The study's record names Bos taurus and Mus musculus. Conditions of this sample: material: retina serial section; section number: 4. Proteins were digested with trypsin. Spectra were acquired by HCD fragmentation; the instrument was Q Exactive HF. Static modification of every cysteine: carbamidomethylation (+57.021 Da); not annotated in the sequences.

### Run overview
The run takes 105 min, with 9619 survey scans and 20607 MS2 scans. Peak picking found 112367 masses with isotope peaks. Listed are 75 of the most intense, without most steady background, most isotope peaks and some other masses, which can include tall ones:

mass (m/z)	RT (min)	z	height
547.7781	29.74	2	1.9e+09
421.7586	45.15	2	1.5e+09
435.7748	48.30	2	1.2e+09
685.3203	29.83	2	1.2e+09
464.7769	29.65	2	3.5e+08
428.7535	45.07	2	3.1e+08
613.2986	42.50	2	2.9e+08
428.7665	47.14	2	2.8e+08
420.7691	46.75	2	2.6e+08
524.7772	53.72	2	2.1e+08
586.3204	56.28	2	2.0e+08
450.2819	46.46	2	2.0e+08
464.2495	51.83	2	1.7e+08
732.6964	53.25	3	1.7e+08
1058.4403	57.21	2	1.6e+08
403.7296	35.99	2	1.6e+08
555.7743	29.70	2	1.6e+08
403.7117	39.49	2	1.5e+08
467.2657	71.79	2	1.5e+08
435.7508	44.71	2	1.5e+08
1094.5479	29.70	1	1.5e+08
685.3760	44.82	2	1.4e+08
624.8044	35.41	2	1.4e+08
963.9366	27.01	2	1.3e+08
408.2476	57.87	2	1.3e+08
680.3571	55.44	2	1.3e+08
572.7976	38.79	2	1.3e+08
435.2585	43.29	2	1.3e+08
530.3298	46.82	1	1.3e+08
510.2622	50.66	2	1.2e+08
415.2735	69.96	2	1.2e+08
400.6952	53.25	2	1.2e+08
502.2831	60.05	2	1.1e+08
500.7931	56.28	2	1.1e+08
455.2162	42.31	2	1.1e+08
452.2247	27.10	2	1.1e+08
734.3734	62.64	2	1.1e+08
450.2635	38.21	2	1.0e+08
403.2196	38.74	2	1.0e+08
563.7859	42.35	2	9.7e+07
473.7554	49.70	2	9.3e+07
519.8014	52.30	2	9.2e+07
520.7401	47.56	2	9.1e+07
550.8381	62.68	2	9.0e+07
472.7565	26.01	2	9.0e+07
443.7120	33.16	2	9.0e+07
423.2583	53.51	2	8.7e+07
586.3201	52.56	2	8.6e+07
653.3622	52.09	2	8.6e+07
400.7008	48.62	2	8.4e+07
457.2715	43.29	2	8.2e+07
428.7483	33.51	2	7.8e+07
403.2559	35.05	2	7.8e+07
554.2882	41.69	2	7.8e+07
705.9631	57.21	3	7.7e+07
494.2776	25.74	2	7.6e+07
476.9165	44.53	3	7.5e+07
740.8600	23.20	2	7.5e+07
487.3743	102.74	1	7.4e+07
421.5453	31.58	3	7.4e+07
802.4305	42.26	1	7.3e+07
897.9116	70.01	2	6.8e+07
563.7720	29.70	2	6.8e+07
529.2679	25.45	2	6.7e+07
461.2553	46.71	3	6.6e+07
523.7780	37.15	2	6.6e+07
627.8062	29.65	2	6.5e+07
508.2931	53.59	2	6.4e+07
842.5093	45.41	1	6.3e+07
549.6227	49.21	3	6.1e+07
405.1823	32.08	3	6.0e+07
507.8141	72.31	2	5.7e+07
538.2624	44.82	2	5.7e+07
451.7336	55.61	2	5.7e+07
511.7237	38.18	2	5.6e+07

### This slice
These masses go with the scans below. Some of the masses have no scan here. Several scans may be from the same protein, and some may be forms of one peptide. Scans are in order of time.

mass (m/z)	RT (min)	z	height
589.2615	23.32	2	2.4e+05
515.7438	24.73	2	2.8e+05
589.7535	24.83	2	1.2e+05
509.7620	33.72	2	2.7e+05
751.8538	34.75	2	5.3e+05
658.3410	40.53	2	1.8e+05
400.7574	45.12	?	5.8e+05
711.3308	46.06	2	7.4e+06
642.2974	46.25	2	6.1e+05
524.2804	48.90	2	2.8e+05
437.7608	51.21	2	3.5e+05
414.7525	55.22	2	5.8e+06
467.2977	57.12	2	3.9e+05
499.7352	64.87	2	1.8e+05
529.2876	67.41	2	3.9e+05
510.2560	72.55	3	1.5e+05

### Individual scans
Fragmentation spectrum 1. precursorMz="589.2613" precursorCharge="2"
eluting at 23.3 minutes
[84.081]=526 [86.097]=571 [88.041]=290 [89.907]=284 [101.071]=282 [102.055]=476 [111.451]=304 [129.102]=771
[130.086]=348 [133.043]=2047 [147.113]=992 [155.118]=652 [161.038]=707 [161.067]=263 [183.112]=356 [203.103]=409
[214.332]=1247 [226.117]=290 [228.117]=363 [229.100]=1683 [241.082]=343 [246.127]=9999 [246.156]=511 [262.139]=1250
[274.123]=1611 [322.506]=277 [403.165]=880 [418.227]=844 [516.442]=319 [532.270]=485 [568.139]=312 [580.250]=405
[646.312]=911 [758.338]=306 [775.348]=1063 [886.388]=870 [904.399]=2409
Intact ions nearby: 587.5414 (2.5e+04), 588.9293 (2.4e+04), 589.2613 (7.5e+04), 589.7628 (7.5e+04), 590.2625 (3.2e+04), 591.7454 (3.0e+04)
Top hit: CLEENNGVDK [0.80]; alternatively CIEENNGVDK [0.15]
The I/L forms fit the peaks equally well.
Peak assignments for the first candidate:
84.081 immonium K-NH3
86.097 immonium L/I
102.055 immonium E
129.102 y1-H2O
130.086 y1-NH3
133.043 a1
147.113 y1
246.127 a2
262.139 y2
274.123 b2
403.165 b3
418.227 y4
532.270 y5
580.250 precursor-H2O^2
646.312 y6
758.338 y7-NH3
775.348 y7
886.388 y8-H2O
904.399 y8

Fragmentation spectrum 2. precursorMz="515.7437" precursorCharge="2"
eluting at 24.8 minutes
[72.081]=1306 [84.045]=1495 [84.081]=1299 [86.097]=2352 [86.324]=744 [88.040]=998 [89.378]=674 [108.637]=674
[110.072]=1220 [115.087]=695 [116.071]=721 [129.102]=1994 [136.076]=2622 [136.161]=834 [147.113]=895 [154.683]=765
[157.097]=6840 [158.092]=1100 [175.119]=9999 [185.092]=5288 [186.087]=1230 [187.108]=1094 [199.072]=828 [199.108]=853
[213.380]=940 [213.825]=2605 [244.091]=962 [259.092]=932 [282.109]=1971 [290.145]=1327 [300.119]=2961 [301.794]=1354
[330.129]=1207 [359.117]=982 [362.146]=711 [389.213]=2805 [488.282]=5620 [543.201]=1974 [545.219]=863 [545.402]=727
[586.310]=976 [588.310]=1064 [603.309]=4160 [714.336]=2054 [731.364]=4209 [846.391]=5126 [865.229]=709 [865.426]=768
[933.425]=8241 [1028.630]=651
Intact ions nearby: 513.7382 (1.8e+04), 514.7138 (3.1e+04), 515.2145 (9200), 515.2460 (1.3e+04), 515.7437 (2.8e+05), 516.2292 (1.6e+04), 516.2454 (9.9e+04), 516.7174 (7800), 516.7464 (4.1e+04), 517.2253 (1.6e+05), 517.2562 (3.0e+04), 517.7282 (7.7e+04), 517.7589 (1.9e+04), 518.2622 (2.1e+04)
Top hit: PSDQDVVDR [0.99]
Peak assignments:
72.081 immonium V
84.045 immonium Q-NH3
88.040 immonium D
157.097 a2
158.092 y1-NH3
175.119 y1
185.092 b2
244.091 int(DQ)
282.109 b3-H2O
290.145 y2
300.119 b3
359.117 int(DQD)
389.213 y3
488.282 y4
543.201 b5
603.309 y5
714.336 y6-NH3
731.364 y6
846.391 y7
933.425 y8

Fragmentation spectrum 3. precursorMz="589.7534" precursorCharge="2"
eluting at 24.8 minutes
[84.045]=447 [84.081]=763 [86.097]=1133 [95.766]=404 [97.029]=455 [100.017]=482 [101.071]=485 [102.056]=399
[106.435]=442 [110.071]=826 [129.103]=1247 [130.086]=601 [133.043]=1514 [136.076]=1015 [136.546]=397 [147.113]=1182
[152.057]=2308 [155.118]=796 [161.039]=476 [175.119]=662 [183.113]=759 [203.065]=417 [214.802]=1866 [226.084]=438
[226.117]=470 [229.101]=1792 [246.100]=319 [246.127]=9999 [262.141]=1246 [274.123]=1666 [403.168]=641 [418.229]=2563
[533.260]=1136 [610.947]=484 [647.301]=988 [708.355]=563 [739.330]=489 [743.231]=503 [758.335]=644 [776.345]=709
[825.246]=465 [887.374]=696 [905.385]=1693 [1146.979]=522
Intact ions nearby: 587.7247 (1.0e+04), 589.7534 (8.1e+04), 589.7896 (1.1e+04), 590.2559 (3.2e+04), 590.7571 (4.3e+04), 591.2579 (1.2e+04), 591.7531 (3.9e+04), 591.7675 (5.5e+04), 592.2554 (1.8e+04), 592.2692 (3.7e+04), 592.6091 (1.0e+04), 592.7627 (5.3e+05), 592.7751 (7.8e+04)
Top hit: CLEENN[+0.9840]GVDK [0.85]; alternatively CIEENN[+0.9840]GVDK [0.10]
The I/L forms fit the peaks equally well.
Peak assignments for the first candidate:
84.045 immonium E-H2O
84.081 immonium K-NH3
86.097 immonium L/I
102.056 immonium E
129.103 y1-H2O
130.086 y1-NH3
133.043 a1
147.113 y1
246.127 a2
262.141 y2
274.123 b2
403.168 b3
418.229 y4
533.260 y5
647.301 y6
758.335 y7-H2O
776.345 y7
887.374 y8-H2O
905.385 y8

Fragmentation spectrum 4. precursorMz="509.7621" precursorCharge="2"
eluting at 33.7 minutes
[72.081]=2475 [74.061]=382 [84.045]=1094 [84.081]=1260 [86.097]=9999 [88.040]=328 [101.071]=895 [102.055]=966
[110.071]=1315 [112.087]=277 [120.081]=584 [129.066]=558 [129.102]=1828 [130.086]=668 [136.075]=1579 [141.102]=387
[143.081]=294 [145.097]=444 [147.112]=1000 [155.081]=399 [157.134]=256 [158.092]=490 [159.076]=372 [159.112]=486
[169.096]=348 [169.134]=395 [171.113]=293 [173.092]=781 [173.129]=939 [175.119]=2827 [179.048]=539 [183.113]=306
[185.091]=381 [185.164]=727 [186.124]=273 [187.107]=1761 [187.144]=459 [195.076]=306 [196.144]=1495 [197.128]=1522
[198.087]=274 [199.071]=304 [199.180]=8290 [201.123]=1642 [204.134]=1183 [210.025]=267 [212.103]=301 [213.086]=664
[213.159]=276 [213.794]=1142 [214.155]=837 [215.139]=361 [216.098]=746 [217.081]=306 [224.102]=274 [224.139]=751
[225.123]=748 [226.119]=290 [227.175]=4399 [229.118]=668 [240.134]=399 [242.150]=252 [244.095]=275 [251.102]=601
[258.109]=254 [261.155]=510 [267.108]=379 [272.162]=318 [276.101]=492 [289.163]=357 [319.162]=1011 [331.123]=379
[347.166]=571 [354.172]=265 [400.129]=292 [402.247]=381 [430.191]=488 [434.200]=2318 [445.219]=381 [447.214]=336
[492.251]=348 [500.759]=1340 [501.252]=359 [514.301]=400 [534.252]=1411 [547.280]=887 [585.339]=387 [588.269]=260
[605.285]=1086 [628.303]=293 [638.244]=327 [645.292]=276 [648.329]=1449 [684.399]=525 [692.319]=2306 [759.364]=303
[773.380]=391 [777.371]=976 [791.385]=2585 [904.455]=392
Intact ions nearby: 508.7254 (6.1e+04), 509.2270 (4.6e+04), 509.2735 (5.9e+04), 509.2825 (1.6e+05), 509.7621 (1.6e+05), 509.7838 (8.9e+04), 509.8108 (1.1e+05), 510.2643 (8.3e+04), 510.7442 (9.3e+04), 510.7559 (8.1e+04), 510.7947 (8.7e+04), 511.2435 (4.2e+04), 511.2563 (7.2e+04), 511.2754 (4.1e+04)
Top hit: QLETLSGDR [0.99]
Peak assignments:
74.061 immonium T
84.045 immonium E-H2O
86.097 immonium L/I
88.040 immonium D
101.071 a1
102.055 immonium E
112.087 immonium R-NH3
158.092 y1-NH3
175.119 y1
214.155 a2
224.139 b2-H2O
225.123 b2-NH3
242.150 b2
347.166 y3
434.200 y4
500.759 precursor-H2O^2
501.252 precursor-NH3^2
547.280 y5
648.329 y6
759.364 y7-H2O
777.371 y7

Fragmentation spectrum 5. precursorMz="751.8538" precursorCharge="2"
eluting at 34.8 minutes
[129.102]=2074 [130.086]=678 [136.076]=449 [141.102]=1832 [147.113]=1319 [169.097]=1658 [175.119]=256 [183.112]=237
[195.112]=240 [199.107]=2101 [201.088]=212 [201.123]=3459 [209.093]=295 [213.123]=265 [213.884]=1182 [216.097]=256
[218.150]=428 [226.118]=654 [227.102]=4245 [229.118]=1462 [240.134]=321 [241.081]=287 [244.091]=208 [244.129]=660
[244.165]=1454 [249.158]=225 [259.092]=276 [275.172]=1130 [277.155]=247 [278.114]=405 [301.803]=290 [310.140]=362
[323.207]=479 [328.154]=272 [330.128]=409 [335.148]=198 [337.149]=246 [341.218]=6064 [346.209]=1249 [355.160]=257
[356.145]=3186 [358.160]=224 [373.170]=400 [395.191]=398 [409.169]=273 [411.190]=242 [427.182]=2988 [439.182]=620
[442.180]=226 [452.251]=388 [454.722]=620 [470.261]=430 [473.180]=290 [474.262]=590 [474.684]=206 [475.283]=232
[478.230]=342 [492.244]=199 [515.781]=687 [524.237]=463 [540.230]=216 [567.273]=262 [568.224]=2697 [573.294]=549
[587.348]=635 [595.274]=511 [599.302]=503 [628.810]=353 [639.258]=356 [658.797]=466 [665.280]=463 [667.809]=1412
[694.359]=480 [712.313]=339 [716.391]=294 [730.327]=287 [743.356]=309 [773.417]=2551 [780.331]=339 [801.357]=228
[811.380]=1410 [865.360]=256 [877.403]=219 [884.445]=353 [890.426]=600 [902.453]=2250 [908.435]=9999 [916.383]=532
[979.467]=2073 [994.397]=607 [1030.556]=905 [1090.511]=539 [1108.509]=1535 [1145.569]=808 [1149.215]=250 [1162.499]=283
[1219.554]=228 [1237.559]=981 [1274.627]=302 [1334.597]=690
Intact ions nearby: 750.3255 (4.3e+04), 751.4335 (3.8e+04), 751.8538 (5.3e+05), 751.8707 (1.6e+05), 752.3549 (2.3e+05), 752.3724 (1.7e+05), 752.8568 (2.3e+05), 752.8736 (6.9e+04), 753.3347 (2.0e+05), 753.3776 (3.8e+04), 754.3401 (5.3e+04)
Top hit: PAPEEAPPDEEPPK [0.99]
Peak assignments:
129.102 y1-H2O
130.086 y1-NH3
141.102 a2
147.113 y1
169.097 b2
195.112 int(PP)
199.107 int(PE-CO)
201.088 int(EA)
209.093 int(PE-H2O)
227.102 int(PE)
241.081 int(EE-H2O)
244.165 y2
259.092 int(EE)
310.140 int(PPD)
323.207 y3-H2O
330.128 int(EEA)
341.218 y3
356.145 int(PEE)
395.191 b4
427.182 int(APEE)
439.182 int(PPDE)
452.251 y4-H2O
454.722 y8^2
470.261 y4
524.237 b5
567.273 a6
568.224 int(PPDEE)
595.274 b6
599.302 y5
658.797 y12-H2O^2
665.280 int(PPDEEP)
667.809 y12^2
811.380 y7
890.426 y8-H2O
908.435 y8
979.467 y9
1090.511 y10-H2O
1108.509 y10
1162.499 b11
1219.554 y11-H2O
1237.559 y11
1334.597 y12

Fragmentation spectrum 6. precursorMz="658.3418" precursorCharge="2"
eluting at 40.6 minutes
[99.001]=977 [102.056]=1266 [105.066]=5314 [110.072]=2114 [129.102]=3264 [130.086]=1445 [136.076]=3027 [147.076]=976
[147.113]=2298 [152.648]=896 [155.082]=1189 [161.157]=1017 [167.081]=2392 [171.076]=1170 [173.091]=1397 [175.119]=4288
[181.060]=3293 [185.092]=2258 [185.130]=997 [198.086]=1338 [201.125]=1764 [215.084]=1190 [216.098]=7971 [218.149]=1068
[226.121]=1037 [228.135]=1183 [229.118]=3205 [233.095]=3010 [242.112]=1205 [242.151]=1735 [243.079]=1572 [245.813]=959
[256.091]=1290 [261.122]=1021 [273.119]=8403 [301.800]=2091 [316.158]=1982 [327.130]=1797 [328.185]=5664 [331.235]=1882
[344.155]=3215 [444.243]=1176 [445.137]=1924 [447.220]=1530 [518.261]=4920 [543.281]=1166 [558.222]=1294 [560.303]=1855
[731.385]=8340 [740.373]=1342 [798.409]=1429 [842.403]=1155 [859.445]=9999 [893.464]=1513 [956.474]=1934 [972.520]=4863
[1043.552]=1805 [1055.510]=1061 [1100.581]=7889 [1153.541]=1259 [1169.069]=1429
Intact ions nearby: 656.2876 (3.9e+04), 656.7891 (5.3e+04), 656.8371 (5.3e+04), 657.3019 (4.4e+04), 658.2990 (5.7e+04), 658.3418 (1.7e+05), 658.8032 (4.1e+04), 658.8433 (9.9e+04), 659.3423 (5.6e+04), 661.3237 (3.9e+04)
Top hit: SQGAIQGRPPYAA [0.99]
Peak assignments:
136.076 immonium Y
185.130 int(AI)
198.086 b2-H2O
216.098 b2
242.151 int(IQ)
256.091 b3-NH3
261.122 int(PY)
273.119 b3
327.130 b4-NH3
344.155 b4
518.261 y5
731.385 y7
798.409 b8
842.403 y8-NH3
859.445 y8
972.520 y9
1043.552 y10
1100.581 y11

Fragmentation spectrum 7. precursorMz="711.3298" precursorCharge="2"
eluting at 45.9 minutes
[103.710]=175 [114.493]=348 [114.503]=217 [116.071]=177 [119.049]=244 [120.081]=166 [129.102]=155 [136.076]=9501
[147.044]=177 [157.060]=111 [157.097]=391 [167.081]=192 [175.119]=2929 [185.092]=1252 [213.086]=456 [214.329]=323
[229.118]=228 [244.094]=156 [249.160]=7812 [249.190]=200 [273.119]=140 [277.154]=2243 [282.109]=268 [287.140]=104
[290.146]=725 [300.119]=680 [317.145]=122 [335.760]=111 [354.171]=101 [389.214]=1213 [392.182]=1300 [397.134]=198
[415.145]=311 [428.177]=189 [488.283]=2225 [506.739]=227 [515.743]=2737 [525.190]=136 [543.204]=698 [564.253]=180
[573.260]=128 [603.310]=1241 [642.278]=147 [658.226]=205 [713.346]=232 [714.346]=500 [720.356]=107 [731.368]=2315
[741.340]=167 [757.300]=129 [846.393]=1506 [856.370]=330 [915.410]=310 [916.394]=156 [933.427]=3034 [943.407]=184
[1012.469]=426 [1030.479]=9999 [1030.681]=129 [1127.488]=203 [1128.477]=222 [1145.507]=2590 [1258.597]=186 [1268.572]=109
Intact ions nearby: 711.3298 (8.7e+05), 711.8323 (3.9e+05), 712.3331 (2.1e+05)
Relative to scan 2, this peptide measures about 391.17 Da heavier. Recurring here: that scan's y1, y2, y3, y4, y5, y6, y7 and y8.
Top hit: YLDPSDQDVVDR [0.99]
Peak assignments:
136.076 immonium Y
157.097 int(PS-CO)
167.081 int(PS-H2O)
175.119 y1
185.092 int(PS)
213.086 int(DP)
229.118 int(LD)
244.094 int(DQ)
249.160 a2
273.119 y2-NH3
277.154 b2
282.109 int(DPS-H2O)
290.146 y2
300.119 int(DPS)
389.214 y3
392.182 b3
415.145 int(DPSD)
428.177 int(PSDQ)
488.283 y4
506.739 y9-H2O^2
515.743 y9^2
543.204 int(PSDQD)
564.253 y10-H2O^2
573.260 y10^2
603.310 y5
642.278 int(PSDQDV)
714.346 y6-NH3
731.368 y6
846.393 y7
915.410 y8-H2O
916.394 y8-NH3
933.427 y8
1012.469 y9-H2O
1030.479 y9
1127.488 y10-H2O
1128.477 y10-NH3
1145.507 y10
1258.597 y11

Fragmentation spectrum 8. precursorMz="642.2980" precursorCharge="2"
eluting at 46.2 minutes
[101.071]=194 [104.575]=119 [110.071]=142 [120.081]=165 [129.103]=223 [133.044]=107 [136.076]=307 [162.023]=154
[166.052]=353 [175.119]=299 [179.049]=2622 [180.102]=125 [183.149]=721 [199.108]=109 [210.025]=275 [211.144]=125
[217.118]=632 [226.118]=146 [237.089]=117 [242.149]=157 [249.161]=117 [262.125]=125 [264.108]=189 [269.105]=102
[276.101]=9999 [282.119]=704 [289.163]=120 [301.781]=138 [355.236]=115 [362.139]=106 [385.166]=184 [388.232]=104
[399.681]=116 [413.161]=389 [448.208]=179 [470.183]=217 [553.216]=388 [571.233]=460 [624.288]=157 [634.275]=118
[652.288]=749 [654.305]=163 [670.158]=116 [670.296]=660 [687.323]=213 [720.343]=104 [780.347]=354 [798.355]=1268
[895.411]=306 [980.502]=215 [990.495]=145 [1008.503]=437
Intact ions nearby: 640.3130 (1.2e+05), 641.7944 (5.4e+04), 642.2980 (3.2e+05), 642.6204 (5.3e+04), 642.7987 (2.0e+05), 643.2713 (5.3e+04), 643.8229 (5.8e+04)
Top hit: GSHMGTVQPIPC [0.99]
Peak assignments:
101.071 immonium Q
110.071 immonium H
133.044 immonium C(cam)
179.049 y1
183.149 int(PI-CO)
211.144 int(PI)
226.118 int(QP)
264.108 b3-H2O
269.105 int(HM)
276.101 y2
282.119 b3
385.166 a4
399.681 b8^2
413.161 b4
448.208 b9^2
470.183 b5
553.216 b6-H2O
571.233 b6
652.288 b7-H2O
670.296 b7
780.347 b8-H2O
798.355 b8
895.411 b9
980.502 a10
990.495 b10-H2O
1008.503 b10

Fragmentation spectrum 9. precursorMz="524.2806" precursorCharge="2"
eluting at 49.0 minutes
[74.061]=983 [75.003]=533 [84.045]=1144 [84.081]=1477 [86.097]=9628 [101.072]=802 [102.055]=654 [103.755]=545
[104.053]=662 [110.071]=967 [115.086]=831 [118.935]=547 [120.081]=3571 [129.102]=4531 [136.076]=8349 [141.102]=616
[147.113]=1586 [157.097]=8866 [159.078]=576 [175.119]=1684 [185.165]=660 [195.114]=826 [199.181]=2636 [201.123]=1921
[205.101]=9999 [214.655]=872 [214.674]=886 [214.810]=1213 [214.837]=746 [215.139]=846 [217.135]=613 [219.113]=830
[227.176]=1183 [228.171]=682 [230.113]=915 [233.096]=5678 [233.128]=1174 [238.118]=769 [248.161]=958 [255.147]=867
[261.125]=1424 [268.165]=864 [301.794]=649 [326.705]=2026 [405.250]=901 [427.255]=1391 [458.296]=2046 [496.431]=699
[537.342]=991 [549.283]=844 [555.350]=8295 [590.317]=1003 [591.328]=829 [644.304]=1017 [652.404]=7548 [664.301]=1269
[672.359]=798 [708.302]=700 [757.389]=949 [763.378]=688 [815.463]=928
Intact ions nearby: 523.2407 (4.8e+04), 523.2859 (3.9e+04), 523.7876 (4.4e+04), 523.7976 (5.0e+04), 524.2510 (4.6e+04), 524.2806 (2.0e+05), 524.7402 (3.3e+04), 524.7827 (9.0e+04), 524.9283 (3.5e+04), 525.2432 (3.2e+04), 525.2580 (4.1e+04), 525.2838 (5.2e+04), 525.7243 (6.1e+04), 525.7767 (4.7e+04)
Top hit: TMYPPPITK [0.99]
Peak assignments:
74.061 a1
84.081 immonium K-NH3
86.097 immonium L/I
104.053 immonium M
129.102 y1-H2O
136.076 immonium Y
147.113 y1
195.114 int(PP)
205.101 a2
215.139 int(IT)
233.096 b2
233.128 int(YP-CO)
248.161 y2
261.125 int(YP)
326.705 y6^2
405.250 int(PPPI)
458.296 y4
537.342 y5-H2O
555.350 y5
652.404 y6
815.463 y7

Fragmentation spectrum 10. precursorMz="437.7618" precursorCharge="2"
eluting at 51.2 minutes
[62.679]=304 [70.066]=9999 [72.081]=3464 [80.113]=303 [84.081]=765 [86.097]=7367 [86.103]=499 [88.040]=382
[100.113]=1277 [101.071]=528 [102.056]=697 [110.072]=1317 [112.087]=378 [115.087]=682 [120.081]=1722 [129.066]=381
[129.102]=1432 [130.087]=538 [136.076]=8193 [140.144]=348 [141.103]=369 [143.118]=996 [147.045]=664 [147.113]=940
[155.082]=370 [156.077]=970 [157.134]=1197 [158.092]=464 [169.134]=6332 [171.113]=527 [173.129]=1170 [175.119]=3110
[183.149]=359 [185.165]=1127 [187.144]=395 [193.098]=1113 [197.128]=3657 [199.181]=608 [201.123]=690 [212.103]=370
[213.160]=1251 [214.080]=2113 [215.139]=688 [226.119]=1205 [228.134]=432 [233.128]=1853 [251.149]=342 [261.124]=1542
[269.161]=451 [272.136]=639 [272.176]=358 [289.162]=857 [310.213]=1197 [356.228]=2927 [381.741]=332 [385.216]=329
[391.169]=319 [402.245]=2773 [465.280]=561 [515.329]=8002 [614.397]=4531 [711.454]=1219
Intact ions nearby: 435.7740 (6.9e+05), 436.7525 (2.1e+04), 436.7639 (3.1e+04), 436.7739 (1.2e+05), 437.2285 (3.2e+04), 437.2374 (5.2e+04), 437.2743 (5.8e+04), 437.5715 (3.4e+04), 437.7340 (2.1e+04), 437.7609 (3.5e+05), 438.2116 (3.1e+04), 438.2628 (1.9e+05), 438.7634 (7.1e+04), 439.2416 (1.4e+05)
Top hit: YPVLINR [0.99]
Peak assignments:
70.066 immonium P
72.081 immonium V
86.097 immonium L/I
112.087 immonium R-NH3
136.076 immonium Y
158.092 y1-NH3
169.134 int(PV-CO)
175.119 y1
185.165 int(VL-CO)
197.128 int(PV)
213.160 int(VL)
228.134 int(IN)
233.128 a2
261.124 b2
272.136 y2-NH3
289.162 y2
310.213 int(PVL)
356.228 y6^2
385.216 y3-NH3
402.245 y3
515.329 y4
614.397 y5
711.454 y6

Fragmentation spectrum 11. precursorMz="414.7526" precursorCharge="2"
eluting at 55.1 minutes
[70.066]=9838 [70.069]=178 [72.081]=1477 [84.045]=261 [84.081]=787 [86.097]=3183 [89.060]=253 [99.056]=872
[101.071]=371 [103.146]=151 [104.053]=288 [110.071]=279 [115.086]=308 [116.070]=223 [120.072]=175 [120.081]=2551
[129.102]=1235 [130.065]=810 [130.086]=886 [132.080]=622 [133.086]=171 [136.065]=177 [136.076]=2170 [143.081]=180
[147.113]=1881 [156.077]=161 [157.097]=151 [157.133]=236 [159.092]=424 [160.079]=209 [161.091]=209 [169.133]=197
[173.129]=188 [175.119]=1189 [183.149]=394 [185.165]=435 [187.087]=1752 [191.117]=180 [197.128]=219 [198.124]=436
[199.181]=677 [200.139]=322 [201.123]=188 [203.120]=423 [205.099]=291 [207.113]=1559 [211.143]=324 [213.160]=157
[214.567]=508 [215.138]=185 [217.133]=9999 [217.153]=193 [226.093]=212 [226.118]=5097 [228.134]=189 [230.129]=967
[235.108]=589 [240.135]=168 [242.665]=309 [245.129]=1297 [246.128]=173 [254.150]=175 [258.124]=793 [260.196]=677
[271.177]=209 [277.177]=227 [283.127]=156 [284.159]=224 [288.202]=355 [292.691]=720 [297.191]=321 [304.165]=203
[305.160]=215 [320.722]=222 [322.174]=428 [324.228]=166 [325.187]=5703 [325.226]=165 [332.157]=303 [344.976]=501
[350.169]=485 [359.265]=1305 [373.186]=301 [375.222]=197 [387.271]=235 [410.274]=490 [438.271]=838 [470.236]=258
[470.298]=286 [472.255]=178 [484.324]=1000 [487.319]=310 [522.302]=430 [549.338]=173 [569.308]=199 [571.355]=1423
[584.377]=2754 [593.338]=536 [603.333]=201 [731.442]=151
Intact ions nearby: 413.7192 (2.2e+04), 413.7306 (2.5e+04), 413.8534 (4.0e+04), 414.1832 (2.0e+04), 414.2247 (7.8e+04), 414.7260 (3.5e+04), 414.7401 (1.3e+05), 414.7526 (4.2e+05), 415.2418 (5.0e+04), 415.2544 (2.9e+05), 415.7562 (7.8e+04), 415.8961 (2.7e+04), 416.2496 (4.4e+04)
Top hit: no reliable match

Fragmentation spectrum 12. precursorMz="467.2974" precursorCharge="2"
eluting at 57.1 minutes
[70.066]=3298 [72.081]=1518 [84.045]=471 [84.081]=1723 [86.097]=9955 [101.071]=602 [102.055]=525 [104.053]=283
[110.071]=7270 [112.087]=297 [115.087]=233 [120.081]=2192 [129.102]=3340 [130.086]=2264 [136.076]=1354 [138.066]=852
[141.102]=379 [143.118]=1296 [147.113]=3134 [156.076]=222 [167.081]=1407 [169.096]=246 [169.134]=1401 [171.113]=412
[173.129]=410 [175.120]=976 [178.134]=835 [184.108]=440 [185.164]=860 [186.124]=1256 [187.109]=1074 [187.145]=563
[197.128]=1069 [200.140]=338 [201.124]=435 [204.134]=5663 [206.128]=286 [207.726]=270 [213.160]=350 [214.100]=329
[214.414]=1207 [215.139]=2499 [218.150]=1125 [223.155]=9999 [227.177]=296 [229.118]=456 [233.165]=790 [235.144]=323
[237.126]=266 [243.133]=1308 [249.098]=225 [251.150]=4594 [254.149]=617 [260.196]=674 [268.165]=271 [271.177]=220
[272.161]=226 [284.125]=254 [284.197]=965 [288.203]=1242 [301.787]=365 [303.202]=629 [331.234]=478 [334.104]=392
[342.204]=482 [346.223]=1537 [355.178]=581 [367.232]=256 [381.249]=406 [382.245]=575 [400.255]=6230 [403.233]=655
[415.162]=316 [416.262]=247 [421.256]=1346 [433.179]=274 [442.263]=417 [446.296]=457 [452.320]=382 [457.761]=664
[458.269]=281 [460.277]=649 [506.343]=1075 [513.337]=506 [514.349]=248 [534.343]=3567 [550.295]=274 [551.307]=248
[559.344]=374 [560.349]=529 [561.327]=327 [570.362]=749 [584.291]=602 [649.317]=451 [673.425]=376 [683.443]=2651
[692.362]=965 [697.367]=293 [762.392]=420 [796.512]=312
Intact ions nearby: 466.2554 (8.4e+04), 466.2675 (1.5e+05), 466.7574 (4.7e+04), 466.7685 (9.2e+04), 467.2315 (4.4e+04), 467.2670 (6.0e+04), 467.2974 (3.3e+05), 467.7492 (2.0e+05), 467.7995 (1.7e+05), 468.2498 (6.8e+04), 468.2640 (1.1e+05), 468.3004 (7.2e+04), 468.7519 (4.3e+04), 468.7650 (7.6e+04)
Top hit: HILGLPVGK [0.99]
Peak assignments:
70.066 immonium P
72.081 immonium V
84.081 immonium K-NH3
86.097 immonium L/I
110.071 immonium H
129.102 y1-H2O
130.086 y1-NH3
143.118 int(LG-CO)
147.113 y1
169.134 int(PV-CO)
171.113 int(LG)
186.124 y2-H2O
187.109 y2-NH3
197.128 int(PV)
204.134 y2
223.155 a2
227.177 int(IL)
251.150 b2
254.149 int(PVG)
268.165 int(GLP)
284.197 int(ILG)
303.202 y3
346.223 b3-H2O
367.232 int(GLPV)
381.249 int(LGLP)
382.245 y4-H2O
400.255 y4
421.256 b4
506.343 a5
513.337 y5
534.343 b5
570.362 y6
683.443 y7

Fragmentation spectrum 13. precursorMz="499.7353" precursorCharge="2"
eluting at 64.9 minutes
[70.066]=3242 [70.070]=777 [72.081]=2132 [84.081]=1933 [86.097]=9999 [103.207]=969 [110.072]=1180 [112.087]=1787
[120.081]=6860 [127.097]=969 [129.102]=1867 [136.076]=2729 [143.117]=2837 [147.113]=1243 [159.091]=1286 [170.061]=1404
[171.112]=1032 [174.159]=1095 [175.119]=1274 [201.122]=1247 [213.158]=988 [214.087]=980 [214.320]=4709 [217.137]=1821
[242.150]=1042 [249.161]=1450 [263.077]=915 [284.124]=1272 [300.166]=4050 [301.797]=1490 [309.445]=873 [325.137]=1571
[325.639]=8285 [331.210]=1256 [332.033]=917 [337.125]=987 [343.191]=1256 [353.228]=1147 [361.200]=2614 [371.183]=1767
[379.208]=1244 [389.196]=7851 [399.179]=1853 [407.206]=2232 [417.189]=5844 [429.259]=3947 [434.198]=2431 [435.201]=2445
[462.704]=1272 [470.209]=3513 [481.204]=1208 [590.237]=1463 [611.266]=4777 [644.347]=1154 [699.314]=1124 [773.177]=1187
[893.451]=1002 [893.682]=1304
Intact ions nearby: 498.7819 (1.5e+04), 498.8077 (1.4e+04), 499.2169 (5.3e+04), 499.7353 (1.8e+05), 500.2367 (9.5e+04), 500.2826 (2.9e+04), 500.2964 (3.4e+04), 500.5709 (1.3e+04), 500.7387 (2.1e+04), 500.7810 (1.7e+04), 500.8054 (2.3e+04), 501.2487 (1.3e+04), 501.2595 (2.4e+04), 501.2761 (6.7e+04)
Top hit: unknown

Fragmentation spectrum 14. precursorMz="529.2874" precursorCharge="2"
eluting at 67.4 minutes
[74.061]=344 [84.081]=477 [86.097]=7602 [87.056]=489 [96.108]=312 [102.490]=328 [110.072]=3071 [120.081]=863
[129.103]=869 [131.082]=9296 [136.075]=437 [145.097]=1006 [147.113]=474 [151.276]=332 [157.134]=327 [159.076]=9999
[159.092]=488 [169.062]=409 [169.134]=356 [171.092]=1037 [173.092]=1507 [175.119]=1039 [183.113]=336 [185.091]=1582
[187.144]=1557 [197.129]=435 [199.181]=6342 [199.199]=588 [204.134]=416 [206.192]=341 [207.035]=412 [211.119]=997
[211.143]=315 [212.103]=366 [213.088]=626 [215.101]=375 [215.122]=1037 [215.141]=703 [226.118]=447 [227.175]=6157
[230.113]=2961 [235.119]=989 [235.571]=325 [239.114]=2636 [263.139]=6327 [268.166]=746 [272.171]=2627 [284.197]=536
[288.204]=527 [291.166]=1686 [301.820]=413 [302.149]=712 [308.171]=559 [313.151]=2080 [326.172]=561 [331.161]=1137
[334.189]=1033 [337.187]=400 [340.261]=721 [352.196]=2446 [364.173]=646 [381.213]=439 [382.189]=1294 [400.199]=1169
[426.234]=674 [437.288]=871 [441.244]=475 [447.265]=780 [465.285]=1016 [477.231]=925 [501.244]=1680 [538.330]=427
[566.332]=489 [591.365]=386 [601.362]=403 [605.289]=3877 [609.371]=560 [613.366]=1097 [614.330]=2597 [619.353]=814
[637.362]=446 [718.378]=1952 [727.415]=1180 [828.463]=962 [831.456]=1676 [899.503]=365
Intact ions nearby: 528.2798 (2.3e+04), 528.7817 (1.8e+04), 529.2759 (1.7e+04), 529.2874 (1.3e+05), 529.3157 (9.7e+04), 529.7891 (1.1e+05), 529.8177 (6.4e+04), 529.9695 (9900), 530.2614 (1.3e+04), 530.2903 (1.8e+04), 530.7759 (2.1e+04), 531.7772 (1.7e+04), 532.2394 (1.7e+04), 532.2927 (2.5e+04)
Top hit: SAATLITHPF [0.99]
Peak assignments:
74.061 immonium T
86.097 immonium L/I
110.072 immonium H
120.081 immonium F
131.082 a2
145.097 int(AT-CO)
159.076 b2
173.092 int(AT)
199.181 int(LI-CO)
211.119 int(TH-CO)
212.103 b3-H2O
227.175 int(LI)
230.113 b3
235.119 int(HP)
239.114 int(TH)
263.139 y2
313.151 b4-H2O
331.161 b4
334.189 int(ITH-H2O)
352.196 int(ITH)
382.189 y3-H2O
400.199 y3
426.234 b5-H2O
441.244 y8-H2O^2
465.285 int(LITH)
501.244 y4
614.330 y5
727.415 y6
828.463 y7
899.503 y8

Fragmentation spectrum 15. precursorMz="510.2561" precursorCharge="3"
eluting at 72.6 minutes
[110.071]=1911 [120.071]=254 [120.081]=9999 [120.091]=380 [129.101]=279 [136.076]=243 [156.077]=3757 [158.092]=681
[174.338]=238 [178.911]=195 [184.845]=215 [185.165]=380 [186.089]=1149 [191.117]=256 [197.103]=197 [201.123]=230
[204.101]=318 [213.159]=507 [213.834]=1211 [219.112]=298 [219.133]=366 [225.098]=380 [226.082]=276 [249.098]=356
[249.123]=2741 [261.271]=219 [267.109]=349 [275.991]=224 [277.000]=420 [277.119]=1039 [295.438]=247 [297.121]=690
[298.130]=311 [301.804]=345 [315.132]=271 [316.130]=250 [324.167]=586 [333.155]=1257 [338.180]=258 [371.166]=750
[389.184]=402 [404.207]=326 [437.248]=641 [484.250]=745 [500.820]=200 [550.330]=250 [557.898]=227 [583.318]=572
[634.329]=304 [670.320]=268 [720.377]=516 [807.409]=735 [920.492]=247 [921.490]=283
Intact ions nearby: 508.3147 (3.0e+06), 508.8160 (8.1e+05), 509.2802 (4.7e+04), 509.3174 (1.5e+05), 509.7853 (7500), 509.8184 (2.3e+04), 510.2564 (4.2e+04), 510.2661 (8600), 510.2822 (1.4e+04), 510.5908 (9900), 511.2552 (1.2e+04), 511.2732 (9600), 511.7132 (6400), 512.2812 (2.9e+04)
Top hit: unassigned

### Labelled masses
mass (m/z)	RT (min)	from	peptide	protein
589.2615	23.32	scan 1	CLEENNGVDK (I or L uncertain)	Slc1a3 (or a close relative)
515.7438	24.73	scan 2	PSDQDVVDR	Rom1
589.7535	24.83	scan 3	CLEENN[+0.9840]GVDK	Slc1a3 (or a close relative)
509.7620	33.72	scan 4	QLETLSGDR	Krt71 (or a close relative), a contaminant
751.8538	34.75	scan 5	PAPEEAPPDEEPPK	Rom1
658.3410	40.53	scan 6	SQGAIQGRPPYAA	FAM120A
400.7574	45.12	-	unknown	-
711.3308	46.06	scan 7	YLDPSDQDVVDR	Rom1
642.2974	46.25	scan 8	GSHMGTVQPIPC	FAM120A
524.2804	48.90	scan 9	TMYPPPITK	Elp1
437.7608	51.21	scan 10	YPVLINR	Arhgef2
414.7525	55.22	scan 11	unknown	-
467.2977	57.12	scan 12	HILGLPVGK	Cyb5r1
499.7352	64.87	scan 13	unknown	-
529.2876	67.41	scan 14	SAATLITHPF	Mtch2
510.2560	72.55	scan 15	unknown	-

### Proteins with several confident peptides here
- Scans 2, 5 and 7: 3 peptides of Rod outer segment membrane protein 1 (Rom1, P32958). These scans cover residues 187-198 and 332-345 of its 351 residues.
- Scans 6 and 8: 2 peptides of Constitutive coactivator of PPAR-gamma-like protein 1 (FAM120A, Q6A0A9). These scans cover residues 518-529 and 1008-1020 of its 1112 residues.